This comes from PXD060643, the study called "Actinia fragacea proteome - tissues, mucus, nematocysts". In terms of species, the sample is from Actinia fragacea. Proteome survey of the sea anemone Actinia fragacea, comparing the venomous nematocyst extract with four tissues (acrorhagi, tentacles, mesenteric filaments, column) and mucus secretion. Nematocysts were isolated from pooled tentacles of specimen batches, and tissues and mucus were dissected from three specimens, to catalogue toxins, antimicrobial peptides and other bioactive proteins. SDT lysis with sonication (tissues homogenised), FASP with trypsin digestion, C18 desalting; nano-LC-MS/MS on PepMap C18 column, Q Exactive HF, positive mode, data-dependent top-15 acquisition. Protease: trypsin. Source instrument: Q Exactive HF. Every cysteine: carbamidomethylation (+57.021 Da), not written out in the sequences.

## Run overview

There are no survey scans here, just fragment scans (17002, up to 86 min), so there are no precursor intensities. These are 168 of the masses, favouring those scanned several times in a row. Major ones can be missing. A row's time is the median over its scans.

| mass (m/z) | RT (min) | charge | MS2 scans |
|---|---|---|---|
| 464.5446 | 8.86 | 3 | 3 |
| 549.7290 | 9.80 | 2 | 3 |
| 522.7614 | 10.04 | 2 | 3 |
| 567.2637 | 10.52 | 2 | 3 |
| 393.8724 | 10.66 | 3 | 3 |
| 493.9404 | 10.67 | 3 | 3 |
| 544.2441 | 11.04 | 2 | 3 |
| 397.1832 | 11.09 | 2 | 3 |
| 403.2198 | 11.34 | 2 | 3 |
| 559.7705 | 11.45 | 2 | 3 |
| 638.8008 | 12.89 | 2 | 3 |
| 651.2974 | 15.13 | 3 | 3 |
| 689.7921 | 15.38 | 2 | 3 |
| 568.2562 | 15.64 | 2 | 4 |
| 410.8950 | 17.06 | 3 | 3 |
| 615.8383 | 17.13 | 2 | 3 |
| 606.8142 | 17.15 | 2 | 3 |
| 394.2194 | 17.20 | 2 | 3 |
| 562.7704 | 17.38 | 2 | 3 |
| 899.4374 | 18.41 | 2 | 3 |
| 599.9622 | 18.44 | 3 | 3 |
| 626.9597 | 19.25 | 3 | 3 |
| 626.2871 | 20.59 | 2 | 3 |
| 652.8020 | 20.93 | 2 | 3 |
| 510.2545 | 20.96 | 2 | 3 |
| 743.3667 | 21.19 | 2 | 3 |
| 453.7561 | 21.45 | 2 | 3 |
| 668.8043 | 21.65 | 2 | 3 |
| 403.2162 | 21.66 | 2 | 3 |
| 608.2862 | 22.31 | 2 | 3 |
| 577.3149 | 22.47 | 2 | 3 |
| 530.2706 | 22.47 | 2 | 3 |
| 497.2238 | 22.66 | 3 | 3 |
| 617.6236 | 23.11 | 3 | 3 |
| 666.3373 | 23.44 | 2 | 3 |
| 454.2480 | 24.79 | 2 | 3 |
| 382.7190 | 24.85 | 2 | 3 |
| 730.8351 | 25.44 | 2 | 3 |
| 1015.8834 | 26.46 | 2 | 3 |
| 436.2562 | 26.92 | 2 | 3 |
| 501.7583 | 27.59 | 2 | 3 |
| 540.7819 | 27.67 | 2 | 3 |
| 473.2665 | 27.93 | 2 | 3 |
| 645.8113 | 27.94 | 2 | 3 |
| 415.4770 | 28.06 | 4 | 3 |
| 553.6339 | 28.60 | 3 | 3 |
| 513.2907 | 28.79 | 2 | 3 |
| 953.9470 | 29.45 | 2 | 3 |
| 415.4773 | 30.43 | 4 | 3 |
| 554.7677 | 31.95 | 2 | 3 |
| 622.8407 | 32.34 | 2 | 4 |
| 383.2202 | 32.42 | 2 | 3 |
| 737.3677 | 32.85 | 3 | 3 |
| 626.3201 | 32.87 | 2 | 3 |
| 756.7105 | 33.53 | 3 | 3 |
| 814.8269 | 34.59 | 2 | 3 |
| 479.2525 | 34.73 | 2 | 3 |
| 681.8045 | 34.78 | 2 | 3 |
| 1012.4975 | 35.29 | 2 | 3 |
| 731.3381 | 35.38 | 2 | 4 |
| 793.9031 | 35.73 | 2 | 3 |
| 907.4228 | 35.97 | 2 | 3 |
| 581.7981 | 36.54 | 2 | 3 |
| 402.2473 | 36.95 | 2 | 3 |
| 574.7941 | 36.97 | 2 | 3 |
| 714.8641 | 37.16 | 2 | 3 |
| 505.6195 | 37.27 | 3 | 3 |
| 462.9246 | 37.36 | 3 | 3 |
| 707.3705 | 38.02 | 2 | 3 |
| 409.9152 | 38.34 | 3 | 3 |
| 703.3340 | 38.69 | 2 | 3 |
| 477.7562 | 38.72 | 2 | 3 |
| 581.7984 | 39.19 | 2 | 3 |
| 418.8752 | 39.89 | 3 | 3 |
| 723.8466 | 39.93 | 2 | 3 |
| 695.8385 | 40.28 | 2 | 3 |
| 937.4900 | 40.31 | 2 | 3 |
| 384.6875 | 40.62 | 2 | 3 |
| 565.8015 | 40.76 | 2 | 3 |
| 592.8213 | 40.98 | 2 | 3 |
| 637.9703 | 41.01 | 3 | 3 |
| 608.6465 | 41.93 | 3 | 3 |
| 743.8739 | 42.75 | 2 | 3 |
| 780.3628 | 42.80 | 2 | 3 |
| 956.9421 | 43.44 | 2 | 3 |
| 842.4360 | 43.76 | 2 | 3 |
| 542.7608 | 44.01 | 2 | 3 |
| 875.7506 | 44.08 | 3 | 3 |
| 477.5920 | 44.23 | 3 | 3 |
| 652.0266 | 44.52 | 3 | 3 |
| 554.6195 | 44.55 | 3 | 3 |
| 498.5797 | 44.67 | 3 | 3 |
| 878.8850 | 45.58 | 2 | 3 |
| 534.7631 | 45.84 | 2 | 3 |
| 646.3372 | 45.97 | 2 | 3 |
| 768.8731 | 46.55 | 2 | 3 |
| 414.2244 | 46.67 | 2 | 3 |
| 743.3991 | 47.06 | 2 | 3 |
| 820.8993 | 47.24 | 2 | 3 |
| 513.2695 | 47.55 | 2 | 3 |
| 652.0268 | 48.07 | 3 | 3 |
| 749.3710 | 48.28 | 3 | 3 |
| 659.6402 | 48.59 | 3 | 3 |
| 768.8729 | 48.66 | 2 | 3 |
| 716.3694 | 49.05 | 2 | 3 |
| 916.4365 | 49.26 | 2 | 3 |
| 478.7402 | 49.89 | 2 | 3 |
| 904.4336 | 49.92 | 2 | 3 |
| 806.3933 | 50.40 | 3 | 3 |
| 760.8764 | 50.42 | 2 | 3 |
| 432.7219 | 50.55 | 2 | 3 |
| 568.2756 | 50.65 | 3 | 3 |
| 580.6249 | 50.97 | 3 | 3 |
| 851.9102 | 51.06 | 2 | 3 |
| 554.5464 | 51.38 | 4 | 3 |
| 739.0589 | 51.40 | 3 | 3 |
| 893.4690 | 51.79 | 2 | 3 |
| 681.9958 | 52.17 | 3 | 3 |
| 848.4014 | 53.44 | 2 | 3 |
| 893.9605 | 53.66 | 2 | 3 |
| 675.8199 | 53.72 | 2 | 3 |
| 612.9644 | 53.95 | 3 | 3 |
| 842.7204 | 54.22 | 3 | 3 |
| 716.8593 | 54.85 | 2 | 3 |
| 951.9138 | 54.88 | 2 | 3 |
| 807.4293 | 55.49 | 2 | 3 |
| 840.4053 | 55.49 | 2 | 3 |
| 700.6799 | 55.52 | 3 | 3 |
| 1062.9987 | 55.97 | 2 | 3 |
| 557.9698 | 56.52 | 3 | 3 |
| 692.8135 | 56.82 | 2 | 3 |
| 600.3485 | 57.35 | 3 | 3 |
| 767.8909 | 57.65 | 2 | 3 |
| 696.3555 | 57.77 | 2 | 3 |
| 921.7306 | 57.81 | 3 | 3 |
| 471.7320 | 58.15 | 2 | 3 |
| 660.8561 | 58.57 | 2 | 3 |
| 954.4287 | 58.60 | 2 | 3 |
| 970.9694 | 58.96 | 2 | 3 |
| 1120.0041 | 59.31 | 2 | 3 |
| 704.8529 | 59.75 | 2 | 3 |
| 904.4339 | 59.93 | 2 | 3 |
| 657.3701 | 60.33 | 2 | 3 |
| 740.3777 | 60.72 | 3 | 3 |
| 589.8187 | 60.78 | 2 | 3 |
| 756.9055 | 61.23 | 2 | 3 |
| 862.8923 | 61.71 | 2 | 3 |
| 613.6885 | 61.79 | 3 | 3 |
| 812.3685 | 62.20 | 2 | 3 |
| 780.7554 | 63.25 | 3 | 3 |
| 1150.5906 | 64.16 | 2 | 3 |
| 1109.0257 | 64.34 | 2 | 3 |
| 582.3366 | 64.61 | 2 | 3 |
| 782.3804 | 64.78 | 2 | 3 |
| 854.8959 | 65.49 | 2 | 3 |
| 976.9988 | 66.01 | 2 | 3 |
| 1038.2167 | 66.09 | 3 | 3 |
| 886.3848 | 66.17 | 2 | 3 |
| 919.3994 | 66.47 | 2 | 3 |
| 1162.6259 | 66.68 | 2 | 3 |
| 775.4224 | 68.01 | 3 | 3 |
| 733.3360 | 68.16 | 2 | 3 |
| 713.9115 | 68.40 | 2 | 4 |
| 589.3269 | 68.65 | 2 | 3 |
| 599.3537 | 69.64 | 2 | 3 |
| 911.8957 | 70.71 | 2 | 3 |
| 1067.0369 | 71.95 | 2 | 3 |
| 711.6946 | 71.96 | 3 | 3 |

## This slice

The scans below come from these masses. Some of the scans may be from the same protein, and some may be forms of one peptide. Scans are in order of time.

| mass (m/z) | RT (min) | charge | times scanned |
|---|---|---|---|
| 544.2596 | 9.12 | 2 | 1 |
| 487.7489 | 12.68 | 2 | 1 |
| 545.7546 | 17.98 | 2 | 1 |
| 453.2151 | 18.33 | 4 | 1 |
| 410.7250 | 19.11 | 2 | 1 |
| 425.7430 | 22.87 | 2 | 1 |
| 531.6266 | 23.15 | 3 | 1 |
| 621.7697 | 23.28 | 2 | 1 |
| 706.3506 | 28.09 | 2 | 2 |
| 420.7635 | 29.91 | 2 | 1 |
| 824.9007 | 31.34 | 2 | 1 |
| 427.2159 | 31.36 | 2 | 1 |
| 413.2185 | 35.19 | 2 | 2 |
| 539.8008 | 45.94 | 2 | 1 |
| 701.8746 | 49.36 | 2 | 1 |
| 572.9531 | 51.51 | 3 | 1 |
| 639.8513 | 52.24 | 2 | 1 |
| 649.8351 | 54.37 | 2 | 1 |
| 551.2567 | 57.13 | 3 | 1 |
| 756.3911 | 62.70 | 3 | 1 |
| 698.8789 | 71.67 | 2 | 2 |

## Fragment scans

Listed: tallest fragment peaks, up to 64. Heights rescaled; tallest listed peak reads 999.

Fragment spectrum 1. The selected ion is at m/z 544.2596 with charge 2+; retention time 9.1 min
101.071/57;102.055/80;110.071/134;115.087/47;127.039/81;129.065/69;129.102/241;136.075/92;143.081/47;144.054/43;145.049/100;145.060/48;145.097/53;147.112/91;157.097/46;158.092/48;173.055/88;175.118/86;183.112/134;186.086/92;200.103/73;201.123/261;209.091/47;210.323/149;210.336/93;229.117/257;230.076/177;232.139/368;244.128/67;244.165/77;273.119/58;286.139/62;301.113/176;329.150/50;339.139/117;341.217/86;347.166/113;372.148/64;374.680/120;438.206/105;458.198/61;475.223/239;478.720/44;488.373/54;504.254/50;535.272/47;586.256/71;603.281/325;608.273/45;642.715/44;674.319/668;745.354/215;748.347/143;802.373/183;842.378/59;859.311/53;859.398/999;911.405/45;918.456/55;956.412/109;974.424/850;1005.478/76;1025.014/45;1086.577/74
Assignments: y9 (859.398); y10 (974.424); y6 (674.319); y2 (232.139); y5 (603.281); a2 (201.123); b2 (229.117); y4 (475.223); y7 (745.354); y8 (802.373); int. DGG (230.076); int. QDG (301.113); y3 (347.166); y10-H2O (956.412); int. GGA (186.086); int. DG (173.055); y1 (175.118); int. AQ (200.103); y5-NH3 (586.256); int. GA (129.065); int. QQD (372.148); b3 (286.139); y4-NH3 (458.198); y9-NH3 (842.378); Q immonium (101.071); y6-NH3++ (329.150); y1-NH3 (158.092); int. DG-CO (145.060); int. AA-CO (115.087); int. AA (143.081)
Call: IDGGAAQQDGR
P(correct): 0.99
Not ruled out: none

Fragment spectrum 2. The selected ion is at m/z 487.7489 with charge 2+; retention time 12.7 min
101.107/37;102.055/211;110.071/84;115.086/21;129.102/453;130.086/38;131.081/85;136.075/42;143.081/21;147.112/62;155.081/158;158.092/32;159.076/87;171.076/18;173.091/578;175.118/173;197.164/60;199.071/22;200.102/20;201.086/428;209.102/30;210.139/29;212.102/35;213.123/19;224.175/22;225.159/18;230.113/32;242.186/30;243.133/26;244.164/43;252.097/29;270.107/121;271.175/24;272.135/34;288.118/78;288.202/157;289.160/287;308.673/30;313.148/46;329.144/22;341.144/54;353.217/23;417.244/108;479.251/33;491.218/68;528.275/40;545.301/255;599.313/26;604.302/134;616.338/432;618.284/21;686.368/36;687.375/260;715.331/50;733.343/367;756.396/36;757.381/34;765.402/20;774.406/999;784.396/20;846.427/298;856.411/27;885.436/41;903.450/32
Assignments: y7 (774.406); a2 (173.091); y5 (616.338); b2 (201.086); y6 (687.375); y4 (545.301); E immonium (102.055); y1 (175.118); y2 (288.202); b3-H2O (270.107); y3 (417.244); int. SA (159.076); int. SA-CO (131.081); b3 (288.118); b4-H2O (341.144); y8-H2O (885.436); y4-NH3 (528.275); y7-H2O (756.396); int. SAA-H2O (212.102); y7-NH3 (757.381); int. SAA (230.113); y1-NH3 (158.092); y8 (903.450); y5++ (308.673); y5-NH3 (599.313); int. EI (243.133); y2-NH3 (271.175); int. AQE (329.144); int. AA-CO (115.086); int. AA (143.081); int. AQ (200.102)
Call: AESAAQEIR
P(correct): 0.99
Not ruled out: none
Further peaks fit a co-eluting peptide: KLELSDNR (2+, m/z 487.77): b2 (242.186); y2 (289.160); y4 (491.218); y5 (604.302); b6 (686.368); y6 (733.343); y7 (846.427)

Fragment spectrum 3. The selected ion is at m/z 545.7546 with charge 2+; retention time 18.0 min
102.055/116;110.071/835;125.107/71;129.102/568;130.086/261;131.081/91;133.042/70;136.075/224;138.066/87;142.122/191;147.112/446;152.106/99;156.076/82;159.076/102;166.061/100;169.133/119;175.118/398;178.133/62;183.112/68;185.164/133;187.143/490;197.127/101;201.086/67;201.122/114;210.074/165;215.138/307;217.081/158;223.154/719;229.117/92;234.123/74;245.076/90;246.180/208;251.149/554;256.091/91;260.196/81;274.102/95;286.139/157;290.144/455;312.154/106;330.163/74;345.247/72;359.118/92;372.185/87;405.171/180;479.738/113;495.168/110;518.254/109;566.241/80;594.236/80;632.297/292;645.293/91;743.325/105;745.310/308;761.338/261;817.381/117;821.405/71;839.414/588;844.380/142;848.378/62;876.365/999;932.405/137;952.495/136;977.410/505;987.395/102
Assignments: y7 (876.365); y8 (977.410); a2 (187.143); y2 (290.144); y1 (175.118); b2 (215.138); y5 (632.297); y6 (761.338); y3 (405.171); E immonium (102.055); y4 (518.254); b3-H2O (312.154); y6-H2O (743.325); b2-H2O (197.127); int. DEN (359.118); b3 (330.163)
Call: LTDENIDDR
P(correct): 0.99
Not ruled out: none

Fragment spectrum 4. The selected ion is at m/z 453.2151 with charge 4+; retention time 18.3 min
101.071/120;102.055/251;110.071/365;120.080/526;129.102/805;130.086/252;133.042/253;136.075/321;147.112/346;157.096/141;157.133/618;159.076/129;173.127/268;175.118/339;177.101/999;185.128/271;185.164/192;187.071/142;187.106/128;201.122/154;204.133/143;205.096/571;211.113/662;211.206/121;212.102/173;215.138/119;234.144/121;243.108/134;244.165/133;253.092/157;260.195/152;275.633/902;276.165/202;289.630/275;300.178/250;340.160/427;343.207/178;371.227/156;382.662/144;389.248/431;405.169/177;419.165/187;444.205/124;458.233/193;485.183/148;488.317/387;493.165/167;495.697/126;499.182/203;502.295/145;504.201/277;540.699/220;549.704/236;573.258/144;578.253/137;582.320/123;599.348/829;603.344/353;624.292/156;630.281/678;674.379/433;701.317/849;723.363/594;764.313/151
Assignments: y5 (599.348); y1-H2O (129.102); int. PNQ (340.160); H immonium (110.071); y1 (147.112); a2 (173.127); C(cam) immonium (133.042); y1-NH3 (130.086); y5++ (300.178); b9++ (549.704); b9-H2O++ (540.699); b8++ (499.182); b7++ (419.165); y3-NH3 (371.227); b2 (201.122); y2 (260.195); y4 (502.295); y5-NH3 (582.320); Q immonium (101.071)
Call: LSCHDSHCTLPNQIK
P(correct): 0.99
Not ruled out: none

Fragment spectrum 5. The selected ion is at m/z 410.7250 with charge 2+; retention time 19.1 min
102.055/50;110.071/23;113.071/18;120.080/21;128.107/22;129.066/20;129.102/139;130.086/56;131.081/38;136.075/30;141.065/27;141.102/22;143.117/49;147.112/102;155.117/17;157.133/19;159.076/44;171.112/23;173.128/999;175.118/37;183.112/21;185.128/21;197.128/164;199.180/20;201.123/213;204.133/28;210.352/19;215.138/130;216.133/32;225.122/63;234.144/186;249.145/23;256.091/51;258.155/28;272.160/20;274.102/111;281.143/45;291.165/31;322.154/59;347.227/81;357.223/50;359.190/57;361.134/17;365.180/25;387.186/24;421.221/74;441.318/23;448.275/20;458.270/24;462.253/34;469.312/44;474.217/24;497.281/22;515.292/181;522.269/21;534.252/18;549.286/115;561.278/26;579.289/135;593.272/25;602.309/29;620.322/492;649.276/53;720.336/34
Assignments: a2 (173.128); y6 (620.322); b2 (201.123); y2 (234.144); y1-H2O (129.102); y5 (549.286); int. ASD (274.102); y1 (147.112); y3 (347.227); b4 (359.190); y1-NH3 (130.086); int. ASD-H2O (256.091); int. AS (159.076); int. AS-CO (131.081); y4 (462.253); y2-H2O (216.133); y6-H2O (602.309); int. AS-H2O (141.065); b5 (474.217); int. LASD (387.186); int. LA (185.128); b2-H2O (183.112); b3 (272.160); int. LA-CO (157.133)
Call: SLASDISK
P(correct): 0.99
Not ruled out: none

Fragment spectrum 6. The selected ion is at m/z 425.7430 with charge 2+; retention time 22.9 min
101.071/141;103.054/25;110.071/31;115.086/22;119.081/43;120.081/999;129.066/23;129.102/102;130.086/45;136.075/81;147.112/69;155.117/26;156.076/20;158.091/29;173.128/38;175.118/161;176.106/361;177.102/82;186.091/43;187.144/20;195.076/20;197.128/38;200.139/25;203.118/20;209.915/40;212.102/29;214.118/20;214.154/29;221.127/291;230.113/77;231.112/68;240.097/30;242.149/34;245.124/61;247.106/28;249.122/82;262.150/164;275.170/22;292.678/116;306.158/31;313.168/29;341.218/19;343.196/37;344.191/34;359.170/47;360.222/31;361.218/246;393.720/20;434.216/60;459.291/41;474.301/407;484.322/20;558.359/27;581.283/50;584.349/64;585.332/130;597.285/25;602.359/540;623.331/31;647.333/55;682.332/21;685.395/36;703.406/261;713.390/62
Assignments: F immonium (120.081); y5 (602.359); y4 (474.301); a2 (221.127); y6 (703.406); y3 (361.218); y2 (262.150); y1 (175.118); Q immonium (101.071); y5-NH3 (585.332); y5-H2O++ (292.678); b2 (249.122); int. TQ (230.113); b2-H2O (231.112); y5-H2O (584.349); y2-NH3 (245.124); b3-H2O (359.170); int. TQL (343.196); y6-H2O (685.395); y3-NH3 (344.191); int. QL (242.149); int. QL-CO (214.154); y1-NH3 (158.091); int. TQ-H2O (212.102); int. QLV (341.218)
Call: FTQLVSR
P(correct): 0.99
Not ruled out: none

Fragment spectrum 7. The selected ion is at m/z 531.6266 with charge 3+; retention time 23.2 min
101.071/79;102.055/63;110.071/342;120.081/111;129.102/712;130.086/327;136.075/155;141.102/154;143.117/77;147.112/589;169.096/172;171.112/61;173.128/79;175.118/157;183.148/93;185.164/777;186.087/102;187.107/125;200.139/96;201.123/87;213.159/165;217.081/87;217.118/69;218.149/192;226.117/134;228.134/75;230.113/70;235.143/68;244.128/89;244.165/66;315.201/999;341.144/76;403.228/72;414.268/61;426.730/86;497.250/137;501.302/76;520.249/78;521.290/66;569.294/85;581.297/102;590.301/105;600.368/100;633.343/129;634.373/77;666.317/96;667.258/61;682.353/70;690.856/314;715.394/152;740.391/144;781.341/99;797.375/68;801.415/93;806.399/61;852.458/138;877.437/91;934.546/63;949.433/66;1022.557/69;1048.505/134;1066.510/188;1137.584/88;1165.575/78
Assignments: no ion series assigned
Call: no peptide assigned

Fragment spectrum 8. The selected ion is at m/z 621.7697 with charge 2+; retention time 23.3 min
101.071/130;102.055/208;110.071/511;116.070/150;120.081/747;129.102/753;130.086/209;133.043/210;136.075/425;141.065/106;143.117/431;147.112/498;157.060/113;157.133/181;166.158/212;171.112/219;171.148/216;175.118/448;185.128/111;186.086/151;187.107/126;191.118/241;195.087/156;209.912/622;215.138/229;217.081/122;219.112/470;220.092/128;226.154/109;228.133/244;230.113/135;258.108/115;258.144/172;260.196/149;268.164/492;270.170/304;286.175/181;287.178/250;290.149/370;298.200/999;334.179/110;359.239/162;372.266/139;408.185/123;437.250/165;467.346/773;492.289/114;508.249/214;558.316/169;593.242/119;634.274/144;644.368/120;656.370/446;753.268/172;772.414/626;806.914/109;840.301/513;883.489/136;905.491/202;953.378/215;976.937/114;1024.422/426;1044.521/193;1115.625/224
Assignments: y1-H2O (129.102); F immonium (120.081); y7 (840.301); y1 (147.112); b2 (219.112); y9 (1024.422); b3 (290.149); a2 (191.118); y8 (953.378); C(cam) immonium (133.043); y1-NH3 (130.086); E immonium (102.055); y6 (753.268); y2-H2O (258.144); y5 (593.242)
Call: FAAISCSDDEK
P(correct): 0.99
Not ruled out: none

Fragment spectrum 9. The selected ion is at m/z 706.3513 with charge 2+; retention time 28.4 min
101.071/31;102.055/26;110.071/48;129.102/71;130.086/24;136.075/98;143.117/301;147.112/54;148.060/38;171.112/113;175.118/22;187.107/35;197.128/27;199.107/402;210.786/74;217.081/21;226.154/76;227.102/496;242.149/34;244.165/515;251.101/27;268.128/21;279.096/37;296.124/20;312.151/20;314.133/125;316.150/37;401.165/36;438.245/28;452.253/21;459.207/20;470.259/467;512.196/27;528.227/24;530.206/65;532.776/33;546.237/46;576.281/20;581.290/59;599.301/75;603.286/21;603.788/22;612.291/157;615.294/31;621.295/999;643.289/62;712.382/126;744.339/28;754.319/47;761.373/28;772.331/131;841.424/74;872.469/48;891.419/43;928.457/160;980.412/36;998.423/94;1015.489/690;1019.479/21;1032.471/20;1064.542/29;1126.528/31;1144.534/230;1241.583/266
Assignments: no ion series assigned
Call: unknown

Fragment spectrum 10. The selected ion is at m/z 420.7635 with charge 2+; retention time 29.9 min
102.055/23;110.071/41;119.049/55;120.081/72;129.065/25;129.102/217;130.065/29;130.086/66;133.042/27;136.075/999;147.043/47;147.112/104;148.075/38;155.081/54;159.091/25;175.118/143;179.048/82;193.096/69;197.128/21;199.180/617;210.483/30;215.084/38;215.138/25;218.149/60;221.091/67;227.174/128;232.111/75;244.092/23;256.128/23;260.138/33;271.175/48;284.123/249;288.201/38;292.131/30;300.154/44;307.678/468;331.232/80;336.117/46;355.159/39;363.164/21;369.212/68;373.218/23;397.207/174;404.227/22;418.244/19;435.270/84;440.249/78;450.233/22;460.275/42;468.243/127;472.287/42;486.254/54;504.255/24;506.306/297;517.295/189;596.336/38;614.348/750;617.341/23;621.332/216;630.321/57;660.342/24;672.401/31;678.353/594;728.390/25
Assignments: no ion series assigned
Call: none found
Part of the spectrum fits: YGDAFIR (2+, m/z 421.21): y1 (175.118); b2 (221.091); y2 (288.201); b3 (336.117); y3 (435.270); y4 (506.306); y5 (621.332); y6 (678.353)

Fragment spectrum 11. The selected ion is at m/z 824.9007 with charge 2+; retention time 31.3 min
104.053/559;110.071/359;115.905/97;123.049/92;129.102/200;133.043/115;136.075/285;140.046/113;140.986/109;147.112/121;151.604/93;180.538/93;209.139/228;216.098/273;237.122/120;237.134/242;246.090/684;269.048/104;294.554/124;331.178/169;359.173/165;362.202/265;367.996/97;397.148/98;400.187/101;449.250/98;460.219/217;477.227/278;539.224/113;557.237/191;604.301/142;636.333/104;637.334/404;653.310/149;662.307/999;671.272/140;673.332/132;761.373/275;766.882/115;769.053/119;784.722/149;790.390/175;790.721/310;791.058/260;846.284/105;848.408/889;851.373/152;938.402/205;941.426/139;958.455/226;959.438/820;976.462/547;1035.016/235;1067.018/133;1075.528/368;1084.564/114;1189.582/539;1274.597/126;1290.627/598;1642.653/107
Assignments: y6 (662.307); y8 (848.408); y9-NH3 (959.438); b3 (246.090); y12 (1290.627); M immonium (104.053); y9 (976.462); y11 (1189.582); y10 (1075.528); y4 (477.227); y7 (761.373); int. TN (216.098); y3 (362.202); y9-H2O (958.455); b5 (460.219); y1-H2O (129.102); b6-NH3 (557.237); a4 (331.178); b4 (359.173); b7 (673.332); y1 (147.112)
Call: GGMITNVQSVGQDSQK
P(correct): 0.99
Not ruled out: none

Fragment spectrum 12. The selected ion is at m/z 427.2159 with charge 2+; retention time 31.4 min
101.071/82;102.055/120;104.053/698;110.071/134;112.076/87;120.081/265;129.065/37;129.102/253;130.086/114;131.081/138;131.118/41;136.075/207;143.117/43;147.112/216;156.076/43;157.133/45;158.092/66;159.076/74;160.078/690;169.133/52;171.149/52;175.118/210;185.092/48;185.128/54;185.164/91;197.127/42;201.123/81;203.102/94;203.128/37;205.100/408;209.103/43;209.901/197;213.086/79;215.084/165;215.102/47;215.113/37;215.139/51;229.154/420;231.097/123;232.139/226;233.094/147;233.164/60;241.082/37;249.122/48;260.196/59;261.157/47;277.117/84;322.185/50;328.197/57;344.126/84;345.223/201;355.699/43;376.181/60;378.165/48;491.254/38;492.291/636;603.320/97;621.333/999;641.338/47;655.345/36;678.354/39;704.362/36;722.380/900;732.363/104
Assignments: y5 (621.333); y6 (722.380); M immonium (104.053); y4 (492.291); a2 (205.100); F immonium (120.081); y2 (232.139); y1 (175.118); y3 (345.223); b2-H2O (215.084); b2 (233.094); int. TE (231.097); E immonium (102.055); y5-H2O (603.320); int. TE-CO (203.102); int. EF (277.117); b3-H2O (344.126); int. TE-H2O (213.086); y1-NH3 (158.092); int. FL-CO (233.164); y3-NH3 (328.197); int. EF-CO (249.122); int. TEF (378.165); int. FL (261.157); y2-NH3 (215.113)
Call: MTEFLGR
P(correct): 0.99
Not ruled out: none

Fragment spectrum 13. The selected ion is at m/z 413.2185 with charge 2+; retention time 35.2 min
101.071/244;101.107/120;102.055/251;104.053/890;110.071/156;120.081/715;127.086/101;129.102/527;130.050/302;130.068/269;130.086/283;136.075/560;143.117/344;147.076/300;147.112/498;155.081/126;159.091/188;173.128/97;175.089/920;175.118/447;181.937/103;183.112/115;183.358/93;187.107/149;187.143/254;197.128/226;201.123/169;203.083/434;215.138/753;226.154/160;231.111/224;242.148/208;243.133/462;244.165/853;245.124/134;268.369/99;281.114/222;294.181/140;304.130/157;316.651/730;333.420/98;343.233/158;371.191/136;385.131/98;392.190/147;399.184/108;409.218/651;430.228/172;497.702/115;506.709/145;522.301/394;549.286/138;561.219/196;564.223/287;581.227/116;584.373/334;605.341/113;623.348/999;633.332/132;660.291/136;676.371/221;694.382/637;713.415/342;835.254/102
Assignments: y5 (623.348); a2 (175.089); M immonium (104.053); F immonium (120.081); y3 (409.218); y6 (694.382); y1 (175.118); b2 (203.083); y4 (522.301); y6-H2O (676.371); b3 (304.130); y3-NH3 (392.190); y2-NH3 (245.124); y5-H2O (605.341)
Call: MATLFSR
P(correct): 0.95
Not ruled out: none

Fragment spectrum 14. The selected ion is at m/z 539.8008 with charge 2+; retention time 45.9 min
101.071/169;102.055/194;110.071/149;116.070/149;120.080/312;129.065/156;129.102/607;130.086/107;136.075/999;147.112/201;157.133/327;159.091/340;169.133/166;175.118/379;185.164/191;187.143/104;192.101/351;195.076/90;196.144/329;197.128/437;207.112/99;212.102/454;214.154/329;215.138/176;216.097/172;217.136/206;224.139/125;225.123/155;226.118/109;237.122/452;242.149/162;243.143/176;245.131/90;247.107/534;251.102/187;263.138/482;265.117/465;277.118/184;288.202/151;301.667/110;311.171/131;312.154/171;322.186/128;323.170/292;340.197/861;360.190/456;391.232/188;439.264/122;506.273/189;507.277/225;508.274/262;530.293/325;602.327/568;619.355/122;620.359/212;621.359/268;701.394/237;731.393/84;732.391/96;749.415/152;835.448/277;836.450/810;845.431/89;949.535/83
Assignments: no ion series assigned
Call: no confident match

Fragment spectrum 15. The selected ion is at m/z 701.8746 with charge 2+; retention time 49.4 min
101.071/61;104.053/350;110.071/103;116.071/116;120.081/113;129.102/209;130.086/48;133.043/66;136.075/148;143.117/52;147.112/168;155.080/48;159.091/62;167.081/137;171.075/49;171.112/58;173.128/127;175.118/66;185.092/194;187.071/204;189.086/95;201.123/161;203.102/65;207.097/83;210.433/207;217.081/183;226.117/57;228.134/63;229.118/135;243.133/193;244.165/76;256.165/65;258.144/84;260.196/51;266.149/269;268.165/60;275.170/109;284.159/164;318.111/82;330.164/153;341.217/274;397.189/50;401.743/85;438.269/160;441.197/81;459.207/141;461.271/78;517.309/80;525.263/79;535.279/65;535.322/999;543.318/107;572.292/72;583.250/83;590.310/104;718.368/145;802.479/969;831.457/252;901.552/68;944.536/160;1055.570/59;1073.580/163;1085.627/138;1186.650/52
Assignments: y7 (831.457); y1-H2O (129.102); b2 (217.081); y1 (147.112); y9 (1073.580); y8 (944.536); b3 (330.164); y6 (718.368); b4 (459.207); y2 (275.170); y5 (590.310); a2 (189.086); y2-NH3 (258.144); b4-H2O (441.197); y4 (461.271); b5 (572.292); Q immonium (101.071); y9-H2O (1055.570); y1-NH3 (130.086)
Call: TDLELLQESVQK
P(correct): 0.99
Not ruled out: none

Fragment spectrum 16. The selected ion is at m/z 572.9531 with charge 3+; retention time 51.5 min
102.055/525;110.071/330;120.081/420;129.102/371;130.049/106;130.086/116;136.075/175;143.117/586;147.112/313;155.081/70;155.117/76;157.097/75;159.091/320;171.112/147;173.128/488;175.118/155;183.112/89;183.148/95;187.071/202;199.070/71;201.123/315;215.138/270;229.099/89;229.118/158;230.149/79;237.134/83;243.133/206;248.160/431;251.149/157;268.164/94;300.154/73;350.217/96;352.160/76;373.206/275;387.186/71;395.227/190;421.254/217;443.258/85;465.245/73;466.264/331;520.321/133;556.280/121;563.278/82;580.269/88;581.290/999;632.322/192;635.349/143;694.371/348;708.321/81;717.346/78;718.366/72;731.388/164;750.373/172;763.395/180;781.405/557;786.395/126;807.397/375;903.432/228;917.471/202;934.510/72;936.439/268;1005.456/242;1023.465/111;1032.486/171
Assignments: y5 (581.290); a2 (143.117); y7 (781.405); E immonium (102.055); int. SL-CO (173.128); y2 (248.160); F immonium (120.081); b8 (807.397); y1-H2O (129.102); y6 (694.371); y4 (466.264); H immonium (110.071); int. SL (201.123); y1 (147.112); b9 (936.439); b10-H2O (1005.456); b4 (421.254); int. GE (187.071); y3 (395.227); y7-H2O (763.395); b7 (750.373); int. LD (229.118); int. LH (251.149); b2 (171.112); b6 (635.349); b5 (520.321); y1-NH3 (130.086); b10 (1023.465); int. LHV (350.217); int. SL-H2O (183.112); int. HV (237.134); y5-H2O (563.278); y13-H2O++ (708.321); y2-H2O (230.149); int. HVD (352.160); int. LDA (300.154); int. LHVD (465.245); int. GESL (387.186)
Call: GILHVDDGESLDAFTK
P(correct): 0.99
Not ruled out: none

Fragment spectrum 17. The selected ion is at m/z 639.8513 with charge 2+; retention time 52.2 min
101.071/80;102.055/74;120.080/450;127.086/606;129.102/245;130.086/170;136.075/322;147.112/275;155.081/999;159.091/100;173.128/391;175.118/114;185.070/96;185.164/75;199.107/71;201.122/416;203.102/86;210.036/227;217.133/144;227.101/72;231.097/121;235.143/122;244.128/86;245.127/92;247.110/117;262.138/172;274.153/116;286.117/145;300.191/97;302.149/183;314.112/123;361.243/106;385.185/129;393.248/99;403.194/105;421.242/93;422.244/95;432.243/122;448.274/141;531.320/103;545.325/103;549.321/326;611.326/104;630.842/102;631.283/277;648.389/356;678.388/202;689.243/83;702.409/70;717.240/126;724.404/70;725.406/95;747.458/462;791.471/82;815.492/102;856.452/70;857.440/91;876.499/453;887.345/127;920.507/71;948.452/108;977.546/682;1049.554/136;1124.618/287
Assignments: b2 (155.081); y9 (977.546); a2 (127.086); y7 (747.458); y8 (876.499); F immonium (120.080); int. VT (201.122); int. VT-CO (173.128); y6 (648.389); y5 (549.321); y10 (1124.618); y1 (147.112); y1-H2O (129.102); b3 (302.149); y1-NH3 (130.086); int. PF-CO (217.133); y4 (448.274); b4-H2O (385.185); int. TE (231.097); a3 (274.153); y3 (361.243); b4 (403.194); prec-H2O++ (630.842); int. VVT (300.191); int. PF (245.127); int. TE-CO (203.102); E immonium (102.055)
Call: GPFTEVVTSTLK
P(correct): 0.99
Not ruled out: none

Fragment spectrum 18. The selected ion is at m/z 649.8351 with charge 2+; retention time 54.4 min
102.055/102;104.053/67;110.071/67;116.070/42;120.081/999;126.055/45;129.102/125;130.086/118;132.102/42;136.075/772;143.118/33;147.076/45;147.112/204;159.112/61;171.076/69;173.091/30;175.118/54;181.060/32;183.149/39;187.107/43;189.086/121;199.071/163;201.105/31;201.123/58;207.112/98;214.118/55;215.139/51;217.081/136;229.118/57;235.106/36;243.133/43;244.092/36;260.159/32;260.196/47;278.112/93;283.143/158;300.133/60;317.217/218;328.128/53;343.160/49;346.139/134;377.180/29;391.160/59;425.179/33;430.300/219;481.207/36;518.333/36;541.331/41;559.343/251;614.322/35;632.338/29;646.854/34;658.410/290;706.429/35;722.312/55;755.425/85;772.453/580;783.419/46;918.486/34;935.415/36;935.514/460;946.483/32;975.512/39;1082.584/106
Assignments: F immonium (120.081); Y immonium (136.075); y7 (772.453); y8 (935.514); y6 (658.410); y5 (559.343); y4 (430.300); y3 (317.217); y1 (147.112); b2-H2O (199.071); b2 (217.081); b3-H2O (346.139); y1-H2O (129.102); a2 (189.086); y1-NH3 (130.086); y9 (1082.584); a1 (102.055); int. SF-CO (207.112); int. YN (278.112); y7-NH3 (755.425); int. VE-CO (201.123); int. VE (229.118); int. NV (214.118); b6-H2O (722.312); int. EL-CO (215.139); int. NVE (343.160); y2 (260.196); int. EL (243.133); y5-H2O (541.331); int. SF (235.106); y8-NH3 (918.486); int. FYN (425.179); int. YNV (377.180)
Call: ESFYNVELGIK
P(correct): 0.99
Not ruled out: none

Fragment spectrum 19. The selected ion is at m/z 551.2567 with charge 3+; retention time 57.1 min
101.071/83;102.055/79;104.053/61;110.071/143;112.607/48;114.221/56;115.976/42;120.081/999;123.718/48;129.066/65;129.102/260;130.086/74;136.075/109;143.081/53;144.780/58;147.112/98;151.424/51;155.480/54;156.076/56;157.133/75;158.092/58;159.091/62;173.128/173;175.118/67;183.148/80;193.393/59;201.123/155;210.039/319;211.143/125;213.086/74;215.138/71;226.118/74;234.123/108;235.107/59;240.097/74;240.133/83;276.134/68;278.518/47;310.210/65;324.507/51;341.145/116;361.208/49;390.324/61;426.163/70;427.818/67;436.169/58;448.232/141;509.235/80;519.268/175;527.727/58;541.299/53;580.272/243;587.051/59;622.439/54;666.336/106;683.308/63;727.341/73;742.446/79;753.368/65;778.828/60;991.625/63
Assignments: F immonium (120.081); b6 (580.272); y5 (519.268); y4 (448.232); b3 (341.145); y6 (666.336); int. PAA (240.133); Q immonium (101.071); b5 (509.235); b2 (226.118); b7 (727.341); int. AFG (276.134); y1 (175.118); y7 (753.368); M immonium (104.053); y1-NH3 (158.092)
Call: PQDPAAFGDSFAAMAR
P(correct): 0.99
Not ruled out: none

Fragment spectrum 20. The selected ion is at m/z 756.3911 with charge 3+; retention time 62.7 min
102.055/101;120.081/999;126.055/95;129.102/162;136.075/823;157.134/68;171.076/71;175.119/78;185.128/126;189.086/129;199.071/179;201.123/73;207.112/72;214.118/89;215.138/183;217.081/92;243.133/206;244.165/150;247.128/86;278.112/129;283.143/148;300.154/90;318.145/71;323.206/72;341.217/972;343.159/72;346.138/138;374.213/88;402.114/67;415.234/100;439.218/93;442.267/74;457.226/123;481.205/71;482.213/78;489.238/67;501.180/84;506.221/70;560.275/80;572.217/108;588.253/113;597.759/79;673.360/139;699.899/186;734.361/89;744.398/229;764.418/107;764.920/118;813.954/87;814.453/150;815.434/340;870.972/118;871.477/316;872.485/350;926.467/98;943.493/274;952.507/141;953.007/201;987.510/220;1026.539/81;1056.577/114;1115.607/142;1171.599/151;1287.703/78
Assignments: F immonium (120.081); y3 (341.217); Y immonium (136.075); y8 (872.485); y9 (987.510); int. EL (243.133); y17++ isotope (953.007); y13++ (699.899); int. EL-CO (215.138); b2-H2O (199.071); y1-H2O (129.102); y15++ isotope (814.453); y2 (244.165); y10 (1115.607); y17++ (952.507); b3-H2O (346.138); a2 (189.086); int. YN (278.112); y16++ (870.972); y14++ isotope (764.920); y14++ (764.418); a1 (102.055); b2 (217.081); int. ELG (300.154); int. NV (214.118); y15++ (813.954); y4 (442.267); y3-H2O (323.206); int. NVE (343.159); int. YNVE (506.221)
Call: ESFYNVELGIKDPSVFTPPK
P(correct): 0.99
Not ruled out: none

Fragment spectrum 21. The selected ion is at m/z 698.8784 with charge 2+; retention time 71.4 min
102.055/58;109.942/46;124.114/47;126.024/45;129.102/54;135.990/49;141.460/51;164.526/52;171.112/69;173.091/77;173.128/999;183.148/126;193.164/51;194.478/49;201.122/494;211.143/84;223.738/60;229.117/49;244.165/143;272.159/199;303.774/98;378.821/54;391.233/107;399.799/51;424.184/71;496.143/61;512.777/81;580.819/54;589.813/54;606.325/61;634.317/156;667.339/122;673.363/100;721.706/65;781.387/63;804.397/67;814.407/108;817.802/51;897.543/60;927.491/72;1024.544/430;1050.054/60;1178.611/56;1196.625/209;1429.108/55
Assignments: a2 (173.128); b2 (201.122); y8 (1024.544); y10 (1196.625); b3 (272.159); int. PLFFE (634.317); y2 (244.165); int. PL-CO (183.148); y5 (667.339); y6 (814.407); y3 (391.233); int. PL (211.143); y8++ (512.777); int. AT (173.091); y7 (927.491); int. FFE (424.184); int. VA (171.112); int. PLFFEF (781.387); E immonium (102.055); y10-H2O (1178.611); y1-H2O (129.102); y10-H2O++ (589.813)
Call: TVATPLFFEFPK
P(correct): 0.99
Not ruled out: none

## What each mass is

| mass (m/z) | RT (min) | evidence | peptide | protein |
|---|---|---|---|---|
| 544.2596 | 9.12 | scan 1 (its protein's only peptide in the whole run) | IDGGAAQQDGR | Disks large homolog 1-like isoform X1 (A0A6P8HAY6) (rests on one peptide) |
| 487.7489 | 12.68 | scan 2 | AESAAQEIR | Supervillin-like isoform X1 (A0A6P8H731) |
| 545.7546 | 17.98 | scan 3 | LTDENIDDR | Supervillin-like isoform X1 (A0A6P8H731) |
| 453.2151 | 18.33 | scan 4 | LSCHDSHCTLPNQIK | Uncharacterized protein LOC116287609 (A0A6P8HCB1) |
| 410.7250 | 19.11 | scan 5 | SLASDISK | Supervillin-like isoform X1 (A0A6P8H731) |
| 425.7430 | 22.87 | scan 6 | FTQLVSR | Uncharacterized protein LOC116287609 (A0A6P8HCB1) |
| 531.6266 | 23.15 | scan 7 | unassigned | - |
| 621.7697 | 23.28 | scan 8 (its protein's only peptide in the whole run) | FAAISCSDDEK | Gamma-glutamyl peptidase 5-like (A0A6P8I8S2) (rests on one peptide) |
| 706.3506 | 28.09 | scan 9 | unassigned | - |
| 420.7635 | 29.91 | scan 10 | unassigned | - |
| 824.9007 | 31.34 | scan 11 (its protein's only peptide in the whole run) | GGMITNVQSVGQDSQK | Uncharacterized protein LOC116306403 (A0A6P8IXZ3) (rests on one peptide) |
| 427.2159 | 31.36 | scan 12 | MTEFLGR | Uncharacterized protein LOC116302554 (A0A6P8IME2) |
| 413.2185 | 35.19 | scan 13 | MATLFSR | Lysosomal alpha-glucosidase-like (A0A6P8J4W8) |
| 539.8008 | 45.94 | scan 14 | unassigned | - |
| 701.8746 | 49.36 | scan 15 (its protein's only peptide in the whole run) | TDLELLQESVQK | Uncharacterized protein LOC116287027 (A0A6P8H1H7) (rests on one peptide) |
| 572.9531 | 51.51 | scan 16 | GILHVDDGESLDAFTK | Lysosomal alpha-glucosidase-like (A0A6P8J4W8) |
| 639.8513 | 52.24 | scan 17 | GPFTEVVTSTLK | Vesicle-associated membrane protein-associated protein B-like (A0A6P8HL52) |
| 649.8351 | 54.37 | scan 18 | ESFYNVELGIK | Mammalian ependymin-related protein 1-like isoform X1 (A0A6P8IAB4) |
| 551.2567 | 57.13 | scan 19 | PQDPAAFGDSFAAMAR | Lysosomal alpha-glucosidase-like (A0A6P8J4W8) |
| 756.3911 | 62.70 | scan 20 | ESFYNVELGIKDPSVFTPPK | Mammalian ependymin-related protein 1-like isoform X1 (A0A6P8IAB4) |
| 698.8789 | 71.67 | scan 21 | TVATPLFFEFPK | Lysosomal alpha-glucosidase-like (A0A6P8J4W8) |

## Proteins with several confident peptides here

- Scans 2, 3 and 5: 3 peptides of Supervillin-like isoform X1 (LOC116289420, A0A6P8H731, Actinia tenebrosa). These scans cover residues 191-216 of its 1286 residues.
- Scans 4 and 6: 2 peptides of Uncharacterized protein LOC116287609 (LOC116287609, A0A6P8HCB1, Actinia tenebrosa). These scans cover residues 268-274 and 638-652 of its 687 residues.
- Scans 13, 16, 19 and 21: 4 peptides of Lysosomal alpha-glucosidase-like (LOC116308764, A0A6P8J4W8, Actinia tenebrosa). These scans cover residues 233-239, 642-657, 683-694 and 805-820 of its 905 residues.
- Scans 18 and 20: 2 peptides of Mammalian ependymin-related protein 1-like isoform X1 (LOC116299585, A0A6P8IAB4, Actinia tenebrosa). These scans cover residues 165-184 of its 201 residues.